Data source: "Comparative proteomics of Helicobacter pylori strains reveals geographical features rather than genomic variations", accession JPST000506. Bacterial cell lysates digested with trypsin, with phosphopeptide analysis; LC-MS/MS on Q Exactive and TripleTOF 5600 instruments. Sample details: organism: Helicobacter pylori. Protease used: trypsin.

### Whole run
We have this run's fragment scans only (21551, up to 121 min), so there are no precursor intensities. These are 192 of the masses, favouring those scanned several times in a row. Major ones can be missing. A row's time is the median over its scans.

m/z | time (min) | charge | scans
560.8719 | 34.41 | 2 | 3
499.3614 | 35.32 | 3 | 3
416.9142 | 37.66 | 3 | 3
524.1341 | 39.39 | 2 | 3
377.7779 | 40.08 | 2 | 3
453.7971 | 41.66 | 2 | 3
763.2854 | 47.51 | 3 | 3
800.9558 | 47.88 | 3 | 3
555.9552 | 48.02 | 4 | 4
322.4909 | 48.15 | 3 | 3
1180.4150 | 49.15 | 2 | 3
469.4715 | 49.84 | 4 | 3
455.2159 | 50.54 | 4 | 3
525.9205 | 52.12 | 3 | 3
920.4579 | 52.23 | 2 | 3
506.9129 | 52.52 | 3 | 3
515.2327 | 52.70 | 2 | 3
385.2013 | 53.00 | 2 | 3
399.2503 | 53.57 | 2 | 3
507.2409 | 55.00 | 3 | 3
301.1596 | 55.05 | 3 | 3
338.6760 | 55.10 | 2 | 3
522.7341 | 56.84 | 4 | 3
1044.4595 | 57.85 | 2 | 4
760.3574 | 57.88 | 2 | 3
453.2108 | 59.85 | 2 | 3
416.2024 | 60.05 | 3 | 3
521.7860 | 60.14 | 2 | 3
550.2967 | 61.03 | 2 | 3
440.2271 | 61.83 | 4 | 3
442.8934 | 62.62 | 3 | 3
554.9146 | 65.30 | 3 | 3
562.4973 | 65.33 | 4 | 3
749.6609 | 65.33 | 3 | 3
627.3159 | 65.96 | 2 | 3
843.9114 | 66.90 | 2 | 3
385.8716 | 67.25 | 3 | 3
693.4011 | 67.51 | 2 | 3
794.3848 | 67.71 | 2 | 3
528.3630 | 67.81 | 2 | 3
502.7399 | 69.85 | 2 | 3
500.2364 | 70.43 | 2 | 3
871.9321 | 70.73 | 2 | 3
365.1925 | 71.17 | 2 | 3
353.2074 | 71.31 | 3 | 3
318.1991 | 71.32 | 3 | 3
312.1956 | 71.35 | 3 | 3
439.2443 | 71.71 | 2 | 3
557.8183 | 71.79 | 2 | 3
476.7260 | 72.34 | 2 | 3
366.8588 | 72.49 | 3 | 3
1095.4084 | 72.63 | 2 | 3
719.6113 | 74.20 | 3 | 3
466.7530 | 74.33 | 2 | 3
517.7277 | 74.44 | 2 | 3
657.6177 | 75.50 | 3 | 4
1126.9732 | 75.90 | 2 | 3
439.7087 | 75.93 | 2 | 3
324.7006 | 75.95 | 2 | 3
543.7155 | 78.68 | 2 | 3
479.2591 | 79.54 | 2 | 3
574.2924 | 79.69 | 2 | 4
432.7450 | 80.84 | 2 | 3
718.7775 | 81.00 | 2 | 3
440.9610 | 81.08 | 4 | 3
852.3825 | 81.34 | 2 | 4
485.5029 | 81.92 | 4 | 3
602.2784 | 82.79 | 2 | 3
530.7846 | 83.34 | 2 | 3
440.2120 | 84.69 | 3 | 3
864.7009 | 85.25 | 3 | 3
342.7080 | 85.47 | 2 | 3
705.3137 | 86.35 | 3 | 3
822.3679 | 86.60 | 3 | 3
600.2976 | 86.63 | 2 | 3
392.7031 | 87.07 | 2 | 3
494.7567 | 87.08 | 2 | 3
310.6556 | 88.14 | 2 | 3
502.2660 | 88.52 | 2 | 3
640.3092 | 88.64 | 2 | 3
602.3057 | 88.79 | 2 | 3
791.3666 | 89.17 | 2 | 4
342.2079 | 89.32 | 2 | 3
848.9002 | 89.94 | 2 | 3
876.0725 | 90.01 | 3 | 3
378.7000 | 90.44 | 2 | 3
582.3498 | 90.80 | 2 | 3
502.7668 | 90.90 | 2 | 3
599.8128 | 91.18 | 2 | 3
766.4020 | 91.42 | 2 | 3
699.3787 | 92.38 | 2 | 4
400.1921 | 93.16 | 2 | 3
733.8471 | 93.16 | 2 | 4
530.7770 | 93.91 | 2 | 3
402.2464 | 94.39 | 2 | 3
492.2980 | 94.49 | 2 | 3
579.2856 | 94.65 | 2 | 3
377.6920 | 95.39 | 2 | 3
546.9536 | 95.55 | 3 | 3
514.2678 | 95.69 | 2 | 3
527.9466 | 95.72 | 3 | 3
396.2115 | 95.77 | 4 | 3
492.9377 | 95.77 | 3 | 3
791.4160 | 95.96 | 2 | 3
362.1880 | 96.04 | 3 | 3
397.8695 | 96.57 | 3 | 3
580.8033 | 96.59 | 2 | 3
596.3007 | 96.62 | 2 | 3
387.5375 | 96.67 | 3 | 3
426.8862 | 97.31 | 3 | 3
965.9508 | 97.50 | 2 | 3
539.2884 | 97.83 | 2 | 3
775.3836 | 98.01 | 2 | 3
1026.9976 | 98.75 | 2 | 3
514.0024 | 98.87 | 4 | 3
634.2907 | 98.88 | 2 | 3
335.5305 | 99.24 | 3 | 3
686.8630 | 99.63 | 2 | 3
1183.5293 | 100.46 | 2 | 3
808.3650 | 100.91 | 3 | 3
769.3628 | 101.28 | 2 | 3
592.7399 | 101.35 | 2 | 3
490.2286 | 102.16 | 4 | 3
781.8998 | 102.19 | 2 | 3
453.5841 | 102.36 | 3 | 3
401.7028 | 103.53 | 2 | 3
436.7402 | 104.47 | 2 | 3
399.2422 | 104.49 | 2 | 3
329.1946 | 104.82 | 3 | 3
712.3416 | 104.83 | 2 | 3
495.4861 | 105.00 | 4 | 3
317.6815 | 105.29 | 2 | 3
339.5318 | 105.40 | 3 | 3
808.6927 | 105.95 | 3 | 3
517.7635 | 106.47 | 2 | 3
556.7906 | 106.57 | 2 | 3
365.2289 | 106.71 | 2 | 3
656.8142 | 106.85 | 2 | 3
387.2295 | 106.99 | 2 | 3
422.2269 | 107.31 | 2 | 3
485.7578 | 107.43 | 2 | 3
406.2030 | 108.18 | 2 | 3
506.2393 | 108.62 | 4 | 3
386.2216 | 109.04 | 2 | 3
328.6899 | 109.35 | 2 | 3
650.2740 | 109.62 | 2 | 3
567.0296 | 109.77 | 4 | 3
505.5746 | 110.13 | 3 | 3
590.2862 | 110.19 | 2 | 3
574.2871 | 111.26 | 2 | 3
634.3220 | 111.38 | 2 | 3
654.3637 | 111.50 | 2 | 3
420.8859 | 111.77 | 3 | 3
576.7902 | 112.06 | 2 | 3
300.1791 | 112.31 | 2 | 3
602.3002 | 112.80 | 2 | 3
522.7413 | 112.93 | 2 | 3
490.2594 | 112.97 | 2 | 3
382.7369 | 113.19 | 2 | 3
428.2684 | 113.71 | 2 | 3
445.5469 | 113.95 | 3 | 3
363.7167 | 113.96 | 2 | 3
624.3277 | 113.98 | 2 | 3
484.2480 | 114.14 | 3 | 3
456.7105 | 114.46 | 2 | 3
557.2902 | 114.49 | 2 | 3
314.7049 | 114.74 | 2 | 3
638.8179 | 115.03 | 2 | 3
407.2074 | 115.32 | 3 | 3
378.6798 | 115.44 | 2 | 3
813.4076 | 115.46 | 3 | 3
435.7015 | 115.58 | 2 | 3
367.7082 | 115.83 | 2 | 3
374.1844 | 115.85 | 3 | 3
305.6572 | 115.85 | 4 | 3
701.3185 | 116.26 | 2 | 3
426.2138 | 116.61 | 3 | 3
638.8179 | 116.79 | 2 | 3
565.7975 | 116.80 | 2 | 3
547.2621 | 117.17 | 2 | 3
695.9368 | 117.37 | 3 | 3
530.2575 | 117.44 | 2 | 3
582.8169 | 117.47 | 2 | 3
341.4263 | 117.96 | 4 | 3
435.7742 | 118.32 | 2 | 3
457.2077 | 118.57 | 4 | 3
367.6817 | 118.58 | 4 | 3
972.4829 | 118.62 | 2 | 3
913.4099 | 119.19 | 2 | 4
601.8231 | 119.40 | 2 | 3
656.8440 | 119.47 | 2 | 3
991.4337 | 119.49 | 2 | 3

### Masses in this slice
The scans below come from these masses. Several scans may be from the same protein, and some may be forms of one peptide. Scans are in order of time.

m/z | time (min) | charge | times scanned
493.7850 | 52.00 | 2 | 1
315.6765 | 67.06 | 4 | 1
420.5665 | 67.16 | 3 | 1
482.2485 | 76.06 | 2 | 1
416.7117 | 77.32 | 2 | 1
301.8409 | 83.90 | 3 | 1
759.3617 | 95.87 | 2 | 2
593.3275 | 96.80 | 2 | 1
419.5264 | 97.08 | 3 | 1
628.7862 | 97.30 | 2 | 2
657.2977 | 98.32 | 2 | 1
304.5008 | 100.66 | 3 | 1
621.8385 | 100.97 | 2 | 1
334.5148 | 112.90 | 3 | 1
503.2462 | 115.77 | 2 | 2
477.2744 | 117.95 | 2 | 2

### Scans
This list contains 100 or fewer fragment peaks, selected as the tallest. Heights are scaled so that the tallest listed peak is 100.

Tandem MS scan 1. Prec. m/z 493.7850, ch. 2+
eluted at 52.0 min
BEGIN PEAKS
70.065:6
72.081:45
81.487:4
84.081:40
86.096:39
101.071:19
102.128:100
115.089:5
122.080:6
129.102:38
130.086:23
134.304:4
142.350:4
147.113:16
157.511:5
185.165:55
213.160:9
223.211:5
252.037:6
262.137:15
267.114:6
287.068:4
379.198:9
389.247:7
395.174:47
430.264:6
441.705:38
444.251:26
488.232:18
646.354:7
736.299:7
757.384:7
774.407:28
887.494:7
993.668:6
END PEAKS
Possible sequences:
  VLQEQNKK | good
Ions assigned: 72.081 -> imm V | 84.081 -> imm K-NH3 | 86.096 -> imm L/I | 101.071 -> imm Q | 129.102 -> y1-H2O | 130.086 -> y1-NH3 | 147.113 -> y1 | 185.165 -> a2 | 213.160 -> b2 | 379.198 -> y6-NH3++ | 389.247 -> y3 | 444.251 -> y7++ | 646.354 -> y5 | 757.384 -> y6-NH3 | 774.407 -> y6 | 887.494 -> y7

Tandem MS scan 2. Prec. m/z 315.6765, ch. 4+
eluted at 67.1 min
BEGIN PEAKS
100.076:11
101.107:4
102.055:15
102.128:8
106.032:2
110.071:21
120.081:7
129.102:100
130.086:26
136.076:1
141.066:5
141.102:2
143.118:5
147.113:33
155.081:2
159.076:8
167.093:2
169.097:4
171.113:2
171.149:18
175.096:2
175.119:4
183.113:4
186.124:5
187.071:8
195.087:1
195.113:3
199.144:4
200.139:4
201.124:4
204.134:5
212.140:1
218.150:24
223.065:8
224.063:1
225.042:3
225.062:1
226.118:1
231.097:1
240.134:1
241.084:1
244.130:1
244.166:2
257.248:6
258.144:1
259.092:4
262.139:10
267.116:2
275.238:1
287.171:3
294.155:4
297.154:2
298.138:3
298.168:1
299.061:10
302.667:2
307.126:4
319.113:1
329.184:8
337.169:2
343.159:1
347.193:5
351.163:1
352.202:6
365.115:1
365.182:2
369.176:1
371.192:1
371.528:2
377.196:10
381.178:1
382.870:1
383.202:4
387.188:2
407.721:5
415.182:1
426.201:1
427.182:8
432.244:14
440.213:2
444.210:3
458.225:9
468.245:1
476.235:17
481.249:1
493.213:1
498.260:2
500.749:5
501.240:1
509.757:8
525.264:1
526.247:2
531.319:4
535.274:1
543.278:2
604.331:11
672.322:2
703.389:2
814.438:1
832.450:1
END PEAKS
Possible sequences:
  IKGEEVKEEAK | firm
Ions assigned: 101.107 -> imm K | 102.055 -> imm E | 129.102 -> y1-H2O | 130.086 -> y1-NH3 | 141.102 -> b3-H2O++ | 147.113 -> y1 | 200.139 -> y2-H2O | 201.124 -> y2-NH3 | 218.150 -> y2 | 294.155 -> y5-NH3++ | 302.667 -> y5++ | 329.184 -> y3-H2O | 347.193 -> y3 | 352.202 -> y6++ | 369.176 -> int KEE-H2O | 382.870 -> y10+++ | 387.188 -> int KEE | 407.721 -> y7-H2O++ | 415.182 -> int GEEV | 444.210 -> int KGEE | 458.225 -> y4-H2O | 476.235 -> y4 | 481.249 -> y8++ | 500.749 -> y9-H2O++ | 501.240 -> y9-NH3++ | 509.757 -> y9++ | 604.331 -> y5 | 703.389 -> y6 | 814.438 -> y7-H2O | 832.450 -> y7

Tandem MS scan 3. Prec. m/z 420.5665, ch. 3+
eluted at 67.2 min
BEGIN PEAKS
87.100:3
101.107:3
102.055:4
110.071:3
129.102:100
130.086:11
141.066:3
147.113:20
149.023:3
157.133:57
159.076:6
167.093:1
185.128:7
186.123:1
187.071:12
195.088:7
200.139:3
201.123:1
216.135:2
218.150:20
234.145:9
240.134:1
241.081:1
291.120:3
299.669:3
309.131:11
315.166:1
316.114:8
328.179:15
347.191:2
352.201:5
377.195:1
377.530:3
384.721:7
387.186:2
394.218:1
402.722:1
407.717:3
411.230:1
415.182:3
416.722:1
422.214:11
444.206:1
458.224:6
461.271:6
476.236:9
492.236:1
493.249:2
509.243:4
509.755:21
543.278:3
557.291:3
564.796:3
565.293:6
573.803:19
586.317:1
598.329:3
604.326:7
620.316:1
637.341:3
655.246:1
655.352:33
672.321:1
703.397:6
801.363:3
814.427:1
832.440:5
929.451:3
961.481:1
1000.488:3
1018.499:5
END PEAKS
Same neutral mass as scan 2, at another charge and at about the same time. Recurring here: that scan's y2, y3, y4, y5, y6, y6++, y7 and y9++.
Possible sequences:
  IKGEEVKEEAK | firm
Ions assigned: 101.107 -> imm K | 102.055 -> imm E | 129.102 -> y1-H2O | 130.086 -> y1-NH3 | 147.113 -> y1 | 200.139 -> y2-H2O | 201.123 -> y2-NH3 | 218.150 -> y2 | 315.166 -> int KGE | 316.114 -> int GEE | 347.191 -> y3 | 352.201 -> y6++ | 387.186 -> int KEE | 407.717 -> y7-H2O++ | 415.182 -> int GEEV | 416.722 -> y7++ | 444.206 -> int KGEE | 458.224 -> y4-H2O | 476.236 -> y4 | 509.755 -> y9++ | 557.291 -> b5 | 564.796 -> y10-H2O++ | 565.293 -> y10-NH3++ | 573.803 -> y10++ | 586.317 -> y5-H2O | 604.326 -> y5 | 703.397 -> y6 | 814.427 -> y7-H2O | 832.440 -> y7 | 961.481 -> y8 | 1000.488 -> y9-H2O | 1018.499 -> y9

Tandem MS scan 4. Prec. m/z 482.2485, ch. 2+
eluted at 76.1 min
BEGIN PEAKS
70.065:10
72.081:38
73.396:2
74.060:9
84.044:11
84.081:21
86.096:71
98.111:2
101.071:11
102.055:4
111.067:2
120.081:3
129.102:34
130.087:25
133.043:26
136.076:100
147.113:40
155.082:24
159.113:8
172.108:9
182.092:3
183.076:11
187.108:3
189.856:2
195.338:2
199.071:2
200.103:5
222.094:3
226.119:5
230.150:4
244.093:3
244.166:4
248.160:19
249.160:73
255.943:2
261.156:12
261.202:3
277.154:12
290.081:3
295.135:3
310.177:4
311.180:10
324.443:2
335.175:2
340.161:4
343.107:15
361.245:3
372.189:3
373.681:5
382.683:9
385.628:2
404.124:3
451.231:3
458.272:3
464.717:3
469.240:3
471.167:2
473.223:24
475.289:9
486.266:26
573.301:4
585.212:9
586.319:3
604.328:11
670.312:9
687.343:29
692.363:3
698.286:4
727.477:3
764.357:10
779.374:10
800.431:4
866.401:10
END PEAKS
Possible sequences:
  YINSPQNK | good
Ions assigned: 70.065 -> imm P | 84.044 -> imm Q-NH3 | 84.081 -> imm K-NH3 | 86.096 -> imm L/I | 101.071 -> imm Q | 129.102 -> y1-H2O | 130.087 -> y1-NH3 | 136.076 -> imm Y | 147.113 -> y1 | 226.119 -> int PQ | 249.160 -> a2 | 261.156 -> y2 | 277.154 -> b2 | 340.161 -> int PQN | 372.189 -> y3-NH3 | 469.240 -> y4-NH3 | 486.266 -> y4 | 573.301 -> y5 | 670.312 -> y6-NH3 | 687.343 -> y6 | 800.431 -> y7

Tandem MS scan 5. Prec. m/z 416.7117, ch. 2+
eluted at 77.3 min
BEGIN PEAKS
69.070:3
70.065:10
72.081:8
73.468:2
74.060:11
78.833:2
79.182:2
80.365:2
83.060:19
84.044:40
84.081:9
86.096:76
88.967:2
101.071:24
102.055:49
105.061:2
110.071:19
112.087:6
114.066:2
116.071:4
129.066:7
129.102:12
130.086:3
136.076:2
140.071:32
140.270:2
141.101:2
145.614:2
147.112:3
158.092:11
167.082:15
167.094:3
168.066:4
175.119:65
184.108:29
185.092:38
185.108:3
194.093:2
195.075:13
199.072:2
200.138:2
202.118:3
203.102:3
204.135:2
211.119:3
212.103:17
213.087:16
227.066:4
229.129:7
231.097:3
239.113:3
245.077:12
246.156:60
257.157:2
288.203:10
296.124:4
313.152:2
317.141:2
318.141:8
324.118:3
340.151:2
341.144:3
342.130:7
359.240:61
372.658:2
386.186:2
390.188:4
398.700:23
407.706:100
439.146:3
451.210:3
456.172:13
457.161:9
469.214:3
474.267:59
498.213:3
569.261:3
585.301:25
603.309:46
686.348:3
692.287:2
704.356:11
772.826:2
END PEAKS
Possible sequences:
  QTEDLAR | firm
Ions assigned: 74.060 -> imm T | 84.044 -> imm E-H2O | 86.096 -> imm L/I | 101.071 -> a1 | 102.055 -> imm E | 112.087 -> imm R-NH3 | 158.092 -> y1-NH3 | 175.119 -> y1 | 202.118 -> a2 | 203.102 -> int TE-CO | 212.103 -> b2-H2O | 213.087 -> b2-NH3 | 227.066 -> int ED-H2O | 229.129 -> y2-NH3 | 231.097 -> int TE | 245.077 -> int ED | 246.156 -> y2 | 341.144 -> b3-H2O | 342.130 -> b3-NH3 | 359.240 -> y3 | 407.706 -> precursor-H2O++ | 456.172 -> b4-H2O | 474.267 -> y4 | 569.261 -> b5-H2O | 585.301 -> y5-H2O | 603.309 -> y5 | 686.348 -> y6-H2O | 704.356 -> y6

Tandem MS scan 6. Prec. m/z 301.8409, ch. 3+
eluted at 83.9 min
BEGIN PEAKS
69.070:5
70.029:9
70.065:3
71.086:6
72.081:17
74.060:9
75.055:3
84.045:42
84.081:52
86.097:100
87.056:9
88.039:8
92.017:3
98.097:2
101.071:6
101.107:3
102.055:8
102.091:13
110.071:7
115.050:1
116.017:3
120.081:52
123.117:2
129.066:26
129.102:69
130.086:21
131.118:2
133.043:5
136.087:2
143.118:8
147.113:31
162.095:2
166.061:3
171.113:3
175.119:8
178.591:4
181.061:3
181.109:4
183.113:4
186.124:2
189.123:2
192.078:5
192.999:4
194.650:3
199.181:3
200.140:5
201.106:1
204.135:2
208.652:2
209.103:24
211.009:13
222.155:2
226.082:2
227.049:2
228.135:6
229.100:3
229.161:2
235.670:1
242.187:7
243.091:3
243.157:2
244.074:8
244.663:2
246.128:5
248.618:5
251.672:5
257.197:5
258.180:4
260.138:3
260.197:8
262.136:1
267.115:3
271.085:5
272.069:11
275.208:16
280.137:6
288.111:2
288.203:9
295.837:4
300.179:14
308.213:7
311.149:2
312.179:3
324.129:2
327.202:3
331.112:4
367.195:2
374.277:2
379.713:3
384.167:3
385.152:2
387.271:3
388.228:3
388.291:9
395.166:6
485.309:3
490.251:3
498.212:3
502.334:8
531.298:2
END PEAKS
Possible sequences:
  QC(cam)LNLKK | firm
Ions assigned: 74.060 -> y1++ | 84.045 -> imm Q-NH3 | 84.081 -> imm K-NH3 | 86.097 -> imm L/I | 87.056 -> imm N | 101.071 -> a1 | 101.107 -> imm K | 129.102 -> y1-H2O | 130.086 -> y1-NH3 | 133.043 -> imm C(cam) | 147.113 -> y1 | 194.650 -> y3++ | 243.157 -> y4-NH3++ | 251.672 -> y4++ | 257.197 -> y2-H2O | 258.180 -> y2-NH3 | 271.085 -> b2-H2O | 272.069 -> b2-NH3 | 275.208 -> y2 | 295.837 -> precursor-H2O+++ | 308.213 -> y5++ | 379.713 -> y6-NH3++ | 384.167 -> b3-H2O | 385.152 -> b3-NH3 | 388.228 -> y6++ | 388.291 -> y3 | 485.309 -> y4-NH3 | 498.212 -> b4-H2O | 502.334 -> y4

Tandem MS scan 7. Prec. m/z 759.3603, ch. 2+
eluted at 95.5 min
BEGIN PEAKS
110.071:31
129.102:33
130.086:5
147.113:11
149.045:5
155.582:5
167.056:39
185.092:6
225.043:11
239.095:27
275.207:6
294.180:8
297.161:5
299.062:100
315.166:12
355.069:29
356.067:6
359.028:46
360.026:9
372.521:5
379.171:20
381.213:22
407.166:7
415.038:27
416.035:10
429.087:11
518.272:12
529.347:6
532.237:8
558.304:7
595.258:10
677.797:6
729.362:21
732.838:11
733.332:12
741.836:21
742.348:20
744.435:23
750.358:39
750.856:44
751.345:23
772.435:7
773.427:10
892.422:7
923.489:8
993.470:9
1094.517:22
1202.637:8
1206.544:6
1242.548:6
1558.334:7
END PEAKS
Possible sequences:
  QTGHTTYPNHSFK | firm
Ions assigned: 110.071 -> imm H | 129.102 -> y1-H2O | 130.086 -> y1-NH3 | 147.113 -> y1 | 294.180 -> y2 | 381.213 -> y3 | 407.166 -> b4-NH3 | 518.272 -> y4 | 677.797 -> b12-NH3++ | 729.362 -> y6 | 750.358 -> precursor-H2O++ | 750.856 -> precursor-NH3++ | 892.422 -> y7 | 993.470 -> y8 | 1094.517 -> y9 | 1206.544 -> b11-H2O

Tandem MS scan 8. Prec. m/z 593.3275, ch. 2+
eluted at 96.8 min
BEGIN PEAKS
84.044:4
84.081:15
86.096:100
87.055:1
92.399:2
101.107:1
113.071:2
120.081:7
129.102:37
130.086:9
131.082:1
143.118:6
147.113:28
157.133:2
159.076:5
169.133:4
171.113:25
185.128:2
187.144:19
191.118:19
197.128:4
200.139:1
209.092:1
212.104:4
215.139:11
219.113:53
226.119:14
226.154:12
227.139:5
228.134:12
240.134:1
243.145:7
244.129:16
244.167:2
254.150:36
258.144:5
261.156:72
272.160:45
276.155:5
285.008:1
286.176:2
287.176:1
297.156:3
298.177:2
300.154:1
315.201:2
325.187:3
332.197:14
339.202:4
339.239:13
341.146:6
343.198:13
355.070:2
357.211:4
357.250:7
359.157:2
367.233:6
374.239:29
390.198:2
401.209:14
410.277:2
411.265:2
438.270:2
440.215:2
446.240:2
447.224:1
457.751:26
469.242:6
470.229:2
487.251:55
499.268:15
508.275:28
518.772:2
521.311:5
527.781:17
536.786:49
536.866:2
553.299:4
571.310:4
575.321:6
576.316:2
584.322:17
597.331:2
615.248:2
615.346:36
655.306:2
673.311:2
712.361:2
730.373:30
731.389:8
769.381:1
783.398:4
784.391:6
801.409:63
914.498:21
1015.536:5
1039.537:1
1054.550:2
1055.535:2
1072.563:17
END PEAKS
Possible sequences:
  IGTLADKPNEK | firm
Ions assigned: 84.044 -> imm E-H2O | 84.081 -> imm K-NH3 | 86.096 -> imm L/I | 87.055 -> imm N | 101.107 -> imm K | 129.102 -> y1-H2O | 130.086 -> y1-NH3 | 131.082 -> int GT-CO | 143.118 -> a2 | 147.113 -> y1 | 157.133 -> int LA-CO | 159.076 -> int GT | 171.113 -> b2 | 185.128 -> int LA | 187.144 -> int TL-CO | 197.128 -> int TL-H2O | 212.104 -> int PN | 215.139 -> int TL | 226.154 -> int KP | 244.129 -> int DK | 244.167 -> a3 | 254.150 -> b3-H2O | 258.144 -> y2-H2O | 272.160 -> b3 | 276.155 -> y2 | 286.176 -> int TLA | 300.154 -> int LAD | 341.146 -> int PNE | 343.198 -> int GTLA | 367.233 -> b4-H2O | 390.198 -> y3 | 401.209 -> y7++ | 438.270 -> b5-H2O | 457.751 -> y8++ | 469.242 -> y4-H2O | 470.229 -> y4-NH3 | 487.251 -> y4 | 499.268 -> y9-H2O++ | 508.275 -> y9++ | 527.781 -> y10-H2O++ | 536.786 -> y10++ | 553.299 -> b6-H2O | 571.310 -> b6 | 584.322 -> precursor-H2O++ | 597.331 -> y5-H2O | 615.346 -> y5 | 712.361 -> y6-H2O | 730.373 -> y6 | 783.398 -> y7-H2O | 784.391 -> y7-NH3 | 801.409 -> y7 | 914.498 -> y8 | 1015.536 -> y9 | 1039.537 -> b10 | 1054.550 -> y10-H2O | 1055.535 -> y10-NH3 | 1072.563 -> y10

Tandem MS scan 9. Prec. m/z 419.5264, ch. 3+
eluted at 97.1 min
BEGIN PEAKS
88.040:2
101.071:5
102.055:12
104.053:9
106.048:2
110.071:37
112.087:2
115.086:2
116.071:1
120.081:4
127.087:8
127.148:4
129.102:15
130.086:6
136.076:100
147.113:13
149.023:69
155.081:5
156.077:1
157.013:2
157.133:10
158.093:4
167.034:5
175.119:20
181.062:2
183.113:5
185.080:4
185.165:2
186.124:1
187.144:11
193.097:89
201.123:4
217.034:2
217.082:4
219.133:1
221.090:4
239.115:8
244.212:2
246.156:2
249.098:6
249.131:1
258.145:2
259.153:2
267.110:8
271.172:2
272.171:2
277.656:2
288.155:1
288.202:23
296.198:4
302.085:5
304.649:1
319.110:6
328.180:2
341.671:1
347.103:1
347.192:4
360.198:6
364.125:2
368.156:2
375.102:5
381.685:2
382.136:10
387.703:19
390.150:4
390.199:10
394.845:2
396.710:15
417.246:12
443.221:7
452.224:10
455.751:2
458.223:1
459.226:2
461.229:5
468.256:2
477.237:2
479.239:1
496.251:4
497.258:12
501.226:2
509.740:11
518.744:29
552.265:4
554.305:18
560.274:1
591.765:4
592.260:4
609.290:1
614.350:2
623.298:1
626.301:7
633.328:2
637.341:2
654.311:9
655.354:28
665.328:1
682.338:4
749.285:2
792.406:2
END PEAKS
Possible sequences:
  GYDEHTHELR | firm
Ions assigned: 88.040 -> imm D | 102.055 -> imm E | 110.071 -> imm H | 112.087 -> imm R-NH3 | 136.076 -> imm Y | 158.093 -> y1-NH3 | 175.119 -> y1 | 193.097 -> a2 | 221.090 -> b2 | 239.115 -> int HT | 249.098 -> int EH-H2O | 267.110 -> int EH | 271.172 -> y2-NH3 | 277.656 -> y4++ | 288.202 -> y2 | 328.180 -> y5++ | 364.125 -> int DEH-H2O | 368.156 -> int EHT | 382.136 -> int DEH | 387.703 -> y6-H2O++ | 396.710 -> y6++ | 417.246 -> y3 | 452.224 -> y7-H2O++ | 461.229 -> y7++ | 509.740 -> y8-H2O++ | 518.744 -> y8++ | 554.305 -> y4 | 591.765 -> y9-NH3++ | 637.341 -> y5-H2O | 655.354 -> y5 | 792.406 -> y6

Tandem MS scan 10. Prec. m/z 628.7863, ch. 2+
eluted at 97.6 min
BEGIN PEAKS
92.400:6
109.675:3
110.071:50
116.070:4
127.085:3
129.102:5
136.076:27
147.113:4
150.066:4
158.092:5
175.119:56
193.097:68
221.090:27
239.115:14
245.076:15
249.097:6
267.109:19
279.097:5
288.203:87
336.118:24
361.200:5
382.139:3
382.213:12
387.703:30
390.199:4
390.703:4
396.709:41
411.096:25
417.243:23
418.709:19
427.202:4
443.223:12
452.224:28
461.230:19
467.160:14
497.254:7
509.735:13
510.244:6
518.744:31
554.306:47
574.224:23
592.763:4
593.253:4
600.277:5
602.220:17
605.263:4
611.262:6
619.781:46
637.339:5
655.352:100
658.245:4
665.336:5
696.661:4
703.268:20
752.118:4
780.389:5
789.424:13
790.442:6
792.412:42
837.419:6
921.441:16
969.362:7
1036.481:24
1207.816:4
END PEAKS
Same neutral mass as scan 9, at another charge and at about the same time. Recurring here: that scan's y2, y3, y4, y5, y6, y6++, y7++ and y8++.
Possible sequences:
  GYDEHTHELR | firm
Ions assigned: 110.071 -> imm H | 136.076 -> imm Y | 158.092 -> y1-NH3 | 175.119 -> y1 | 193.097 -> a2 | 221.090 -> b2 | 239.115 -> int HT | 245.076 -> int DE | 249.097 -> int EH-H2O | 267.109 -> int EH | 279.097 -> int YD | 288.203 -> y2 | 336.118 -> b3 | 387.703 -> y6-H2O++ | 396.709 -> y6++ | 417.243 -> y3 | 452.224 -> y7-H2O++ | 461.230 -> y7++ | 509.735 -> y8-H2O++ | 518.744 -> y8++ | 554.306 -> y4 | 574.224 -> a5 | 600.277 -> y9++ | 602.220 -> b5 | 619.781 -> precursor-H2O++ | 637.339 -> y5-H2O | 655.352 -> y5 | 703.268 -> b6 | 792.412 -> y6 | 969.362 -> b8 | 1036.481 -> y8

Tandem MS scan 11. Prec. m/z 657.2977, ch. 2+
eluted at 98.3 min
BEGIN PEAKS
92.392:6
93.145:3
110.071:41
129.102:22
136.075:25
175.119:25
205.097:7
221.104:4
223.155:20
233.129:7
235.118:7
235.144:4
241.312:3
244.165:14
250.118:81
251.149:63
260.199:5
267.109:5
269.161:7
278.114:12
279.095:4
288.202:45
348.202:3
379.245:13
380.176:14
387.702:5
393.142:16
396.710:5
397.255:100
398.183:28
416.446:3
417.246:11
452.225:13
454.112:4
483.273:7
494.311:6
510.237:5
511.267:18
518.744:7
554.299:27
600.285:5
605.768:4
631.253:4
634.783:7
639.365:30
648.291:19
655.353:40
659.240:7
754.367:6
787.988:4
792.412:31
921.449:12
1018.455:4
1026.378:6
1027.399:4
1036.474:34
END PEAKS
Relative to scan 10, the neutral mass is about 57.02 Da heavier. The peaks in common include scan 10's y3, y4, y5, y6, y6++, y8, y8++ and y9++. Shifted by that mass: that scan's b2 to 278.114, b3 to 393.142, b5 to 659.240, b8 to 1026.378.
Possible sequences:
  (cam)-GYDEHTHELR | good
Ions assigned: 110.071 -> imm H | 136.075 -> imm Y | 175.119 -> y1 | 250.118 -> a2 | 267.109 -> int EH | 278.114 -> b2 | 279.095 -> int YD | 288.202 -> y2 | 387.702 -> y6-H2O++ | 393.142 -> b3 | 396.710 -> y6++ | 417.246 -> y3 | 452.225 -> y7-H2O++ | 510.237 -> y8-NH3++ | 518.744 -> y8++ | 554.299 -> y4 | 600.285 -> y9++ | 648.291 -> precursor-H2O++ | 655.353 -> y5 | 659.240 -> b5 | 792.412 -> y6 | 921.449 -> y7 | 1018.455 -> y8-H2O | 1026.378 -> b8 | 1036.474 -> y8

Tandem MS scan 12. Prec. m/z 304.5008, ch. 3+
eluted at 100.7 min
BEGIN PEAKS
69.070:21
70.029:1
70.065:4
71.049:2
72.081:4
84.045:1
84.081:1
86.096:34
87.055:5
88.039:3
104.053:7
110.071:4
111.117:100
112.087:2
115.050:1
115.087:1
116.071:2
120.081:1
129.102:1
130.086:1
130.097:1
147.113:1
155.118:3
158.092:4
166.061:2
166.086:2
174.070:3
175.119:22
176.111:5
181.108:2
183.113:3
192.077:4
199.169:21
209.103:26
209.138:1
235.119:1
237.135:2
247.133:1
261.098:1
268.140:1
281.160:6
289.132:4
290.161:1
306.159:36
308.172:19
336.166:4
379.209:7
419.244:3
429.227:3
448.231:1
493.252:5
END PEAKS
Possible sequences:
  AHVANIMR | firm
Ions assigned: 72.081 -> imm V | 86.096 -> imm L/I | 87.055 -> imm N | 104.053 -> imm M | 110.071 -> imm H | 112.087 -> imm R-NH3 | 158.092 -> y1-NH3 | 175.119 -> y1 | 181.108 -> a2 | 209.103 -> b2 | 209.138 -> int HV-CO | 237.135 -> int HV | 247.133 -> b5++ | 289.132 -> y2-NH3 | 290.161 -> b3-H2O | 306.159 -> y2 | 308.172 -> b3 | 379.209 -> b4 | 419.244 -> y3 | 493.252 -> b5

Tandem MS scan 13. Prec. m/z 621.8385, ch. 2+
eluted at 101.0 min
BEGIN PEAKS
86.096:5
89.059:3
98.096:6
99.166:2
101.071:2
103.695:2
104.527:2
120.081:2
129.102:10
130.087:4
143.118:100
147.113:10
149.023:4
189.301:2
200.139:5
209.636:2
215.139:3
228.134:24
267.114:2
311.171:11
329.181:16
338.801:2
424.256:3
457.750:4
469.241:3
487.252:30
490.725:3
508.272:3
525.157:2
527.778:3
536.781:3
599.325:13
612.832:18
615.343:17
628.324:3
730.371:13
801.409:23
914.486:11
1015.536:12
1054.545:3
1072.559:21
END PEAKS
Against scan 8, this peptide measures about 57.02 Da heavier. Shared peaks include scan 8's y6, y7, y8, y8++, y9, y9++, y10 and y10++. Moved by the same mass: that scan's b2 to 228.134, b3 to 329.181, b6 to 628.324.
Possible sequences:
  (cam)-IGTLADKPNEK | fair
Ions assigned: 86.096 -> imm L/I | 129.102 -> y1-H2O | 130.087 -> y1-NH3 | 143.118 -> a1 | 147.113 -> y1 | 200.139 -> a2 | 215.139 -> int TL | 228.134 -> b2 | 311.171 -> b3-H2O | 329.181 -> b3 | 424.256 -> b4-H2O | 457.750 -> y8++ | 469.241 -> y4-H2O | 487.252 -> y4 | 508.272 -> y9++ | 527.778 -> y10-H2O++ | 536.781 -> y10++ | 612.832 -> precursor-H2O++ | 615.343 -> y5 | 628.324 -> b6 | 730.371 -> y6 | 801.409 -> y7 | 914.486 -> y8 | 1015.536 -> y9 | 1054.545 -> y10-H2O | 1072.559 -> y10

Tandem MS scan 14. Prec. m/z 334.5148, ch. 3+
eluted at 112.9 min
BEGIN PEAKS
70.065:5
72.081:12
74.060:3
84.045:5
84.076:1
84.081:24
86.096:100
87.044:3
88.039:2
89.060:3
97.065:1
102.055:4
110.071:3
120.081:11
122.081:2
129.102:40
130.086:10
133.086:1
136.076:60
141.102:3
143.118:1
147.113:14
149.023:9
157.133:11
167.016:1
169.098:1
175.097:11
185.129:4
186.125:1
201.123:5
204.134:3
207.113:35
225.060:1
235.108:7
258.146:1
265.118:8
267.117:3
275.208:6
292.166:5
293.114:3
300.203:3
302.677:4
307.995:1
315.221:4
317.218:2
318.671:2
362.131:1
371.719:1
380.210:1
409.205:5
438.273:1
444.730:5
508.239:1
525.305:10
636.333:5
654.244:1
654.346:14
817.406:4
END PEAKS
Possible sequences:
  LAYESYKK | firm
Ions assigned: 74.060 -> y1++ | 84.045 -> imm E-H2O | 84.081 -> imm K-NH3 | 86.096 -> imm L/I | 102.055 -> imm E | 129.102 -> y1-H2O | 130.086 -> y1-NH3 | 136.076 -> imm Y | 147.113 -> y1 | 157.133 -> a2 | 185.129 -> b2 | 207.113 -> int AY-CO | 235.108 -> int AY | 265.118 -> int YE-CO | 275.208 -> y2 | 292.166 -> int YK | 293.114 -> int YE | 318.671 -> y5-H2O++ | 409.205 -> y6++ | 438.273 -> y3 | 444.730 -> y7++ | 508.239 -> int ESYK | 525.305 -> y4 | 636.333 -> y5-H2O | 654.346 -> y5 | 817.406 -> y6

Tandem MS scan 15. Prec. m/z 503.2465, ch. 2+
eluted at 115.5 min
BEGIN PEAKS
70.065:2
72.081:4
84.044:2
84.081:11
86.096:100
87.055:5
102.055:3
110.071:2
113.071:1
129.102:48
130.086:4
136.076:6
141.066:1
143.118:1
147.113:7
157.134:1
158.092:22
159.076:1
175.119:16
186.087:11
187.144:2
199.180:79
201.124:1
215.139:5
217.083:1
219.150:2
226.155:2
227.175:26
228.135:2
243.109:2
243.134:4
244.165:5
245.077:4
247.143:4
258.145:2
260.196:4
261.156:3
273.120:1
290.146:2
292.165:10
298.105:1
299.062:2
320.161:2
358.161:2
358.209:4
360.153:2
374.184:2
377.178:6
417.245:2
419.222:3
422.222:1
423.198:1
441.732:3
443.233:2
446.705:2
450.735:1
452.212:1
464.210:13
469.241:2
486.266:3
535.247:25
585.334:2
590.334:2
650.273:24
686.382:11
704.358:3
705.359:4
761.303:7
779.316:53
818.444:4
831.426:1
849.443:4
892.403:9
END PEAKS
Possible sequences:
  LLEDASSDR | firm
Ions assigned: 84.044 -> imm E-H2O | 86.096 -> imm L/I | 102.055 -> imm E | 141.066 -> int AS-H2O | 158.092 -> y1-NH3 | 159.076 -> int AS | 175.119 -> y1 | 199.180 -> a2 | 215.139 -> int LE-CO | 217.083 -> int ED-CO | 227.175 -> b2 | 243.134 -> int LE | 245.077 -> int ED | 273.120 -> y2-NH3 | 290.146 -> y2 | 358.161 -> int LED | 360.153 -> y3-NH3 | 377.178 -> y3 | 446.705 -> y8++ | 464.210 -> y4 | 535.247 -> y5 | 650.273 -> y6 | 761.303 -> y7-H2O | 779.316 -> y7 | 892.403 -> y8

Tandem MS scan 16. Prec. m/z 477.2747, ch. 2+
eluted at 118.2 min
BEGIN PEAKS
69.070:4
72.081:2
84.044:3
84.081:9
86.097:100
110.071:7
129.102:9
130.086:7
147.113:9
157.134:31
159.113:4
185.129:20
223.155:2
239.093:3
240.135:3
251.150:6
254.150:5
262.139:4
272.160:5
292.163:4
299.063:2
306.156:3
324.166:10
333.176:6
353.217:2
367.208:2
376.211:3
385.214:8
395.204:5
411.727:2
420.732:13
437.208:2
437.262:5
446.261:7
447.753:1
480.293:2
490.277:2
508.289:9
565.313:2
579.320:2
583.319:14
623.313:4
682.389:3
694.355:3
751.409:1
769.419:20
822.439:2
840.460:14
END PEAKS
Possible sequences:
  IASVHLADK | firm
Ions assigned: 72.081 -> imm V | 84.081 -> imm K-NH3 | 86.097 -> imm L/I | 110.071 -> imm H | 129.102 -> y1-H2O | 130.086 -> y1-NH3 | 147.113 -> y1 | 157.134 -> a2 | 185.129 -> b2 | 223.155 -> int HL-CO | 251.150 -> int HL | 254.150 -> b3-H2O | 262.139 -> y2 | 272.160 -> b3 | 292.163 -> y5++ | 306.156 -> int SVH-H2O | 324.166 -> int SVH | 333.176 -> y3 | 353.217 -> b4-H2O | 376.211 -> y7-H2O++ | 385.214 -> y7++ | 395.204 -> int ASVH | 411.727 -> y8-H2O++ | 420.732 -> y8++ | 446.261 -> y4 | 480.293 -> a5 | 490.277 -> b5-H2O | 508.289 -> b5 | 565.313 -> y5-H2O | 583.319 -> y5 | 682.389 -> y6 | 751.409 -> y7-H2O | 769.419 -> y7 | 840.460 -> y8

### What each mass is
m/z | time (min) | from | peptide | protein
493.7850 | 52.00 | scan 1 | VLQEQNKK | a variant or close relative of L-glutamate gamma-semialdehyde dehydrogenase (A0A7K1NZN3)
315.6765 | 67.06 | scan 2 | IKGEEVKEEAK | ftsY
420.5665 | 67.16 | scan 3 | IKGEEVKEEAK | ftsY
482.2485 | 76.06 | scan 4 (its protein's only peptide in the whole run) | YINSPQNK | dnaG (rests on one peptide)
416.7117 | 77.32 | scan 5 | QTEDLAR | parB
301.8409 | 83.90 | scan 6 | QC(cam)LNLKK | a variant or close relative of glk
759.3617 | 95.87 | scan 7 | QTGHTTYPNHSFK | a variant or close relative of L-glutamate gamma-semialdehyde dehydrogenase (A0A7K1NZN3)
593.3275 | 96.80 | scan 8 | IGTLADKPNEK | a variant or close relative of L-glutamate gamma-semialdehyde dehydrogenase (A0A7K1NZN3)
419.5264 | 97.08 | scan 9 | GYDEHTHELR | a variant or close relative of L-glutamate gamma-semialdehyde dehydrogenase (A0A7K1NZN3)
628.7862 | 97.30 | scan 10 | GYDEHTHELR | a variant or close relative of L-glutamate gamma-semialdehyde dehydrogenase (A0A7K1NZN3)
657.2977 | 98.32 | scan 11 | (cam)-GYDEHTHELR | a variant or close relative of L-glutamate gamma-semialdehyde dehydrogenase (A0A7K1NZN3)
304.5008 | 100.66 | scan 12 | AHVANIMR | parB
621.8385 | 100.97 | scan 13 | (cam)-IGTLADKPNEK (uncertain) | a variant or close relative of L-glutamate gamma-semialdehyde dehydrogenase (A0A7K1NZN3), if the peptide is right
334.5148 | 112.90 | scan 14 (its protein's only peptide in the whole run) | LAYESYKK | Methyltransferase (A0A1A9HBD7) (rests on one peptide)
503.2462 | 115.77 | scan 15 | LLEDASSDR | atpC
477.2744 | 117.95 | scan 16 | IASVHLADK | L-glutamate gamma-semialdehyde dehydrogenase (A0A7K1NZN3)

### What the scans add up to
- Scans 1, 7, 8, 9, 10, 11 and 16: 5 peptides of L-glutamate gamma-semialdehyde dehydrogenase (F7218_02085, A0A7K1NZN3) or of its close relatives. Scan 13 may belong here too.
- Scans 5 and 12: 2 peptides of Probable chromosome-partitioning protein ParB (parB, O25758). These scans cover residues 160-167 and 216-222 of its 290 residues.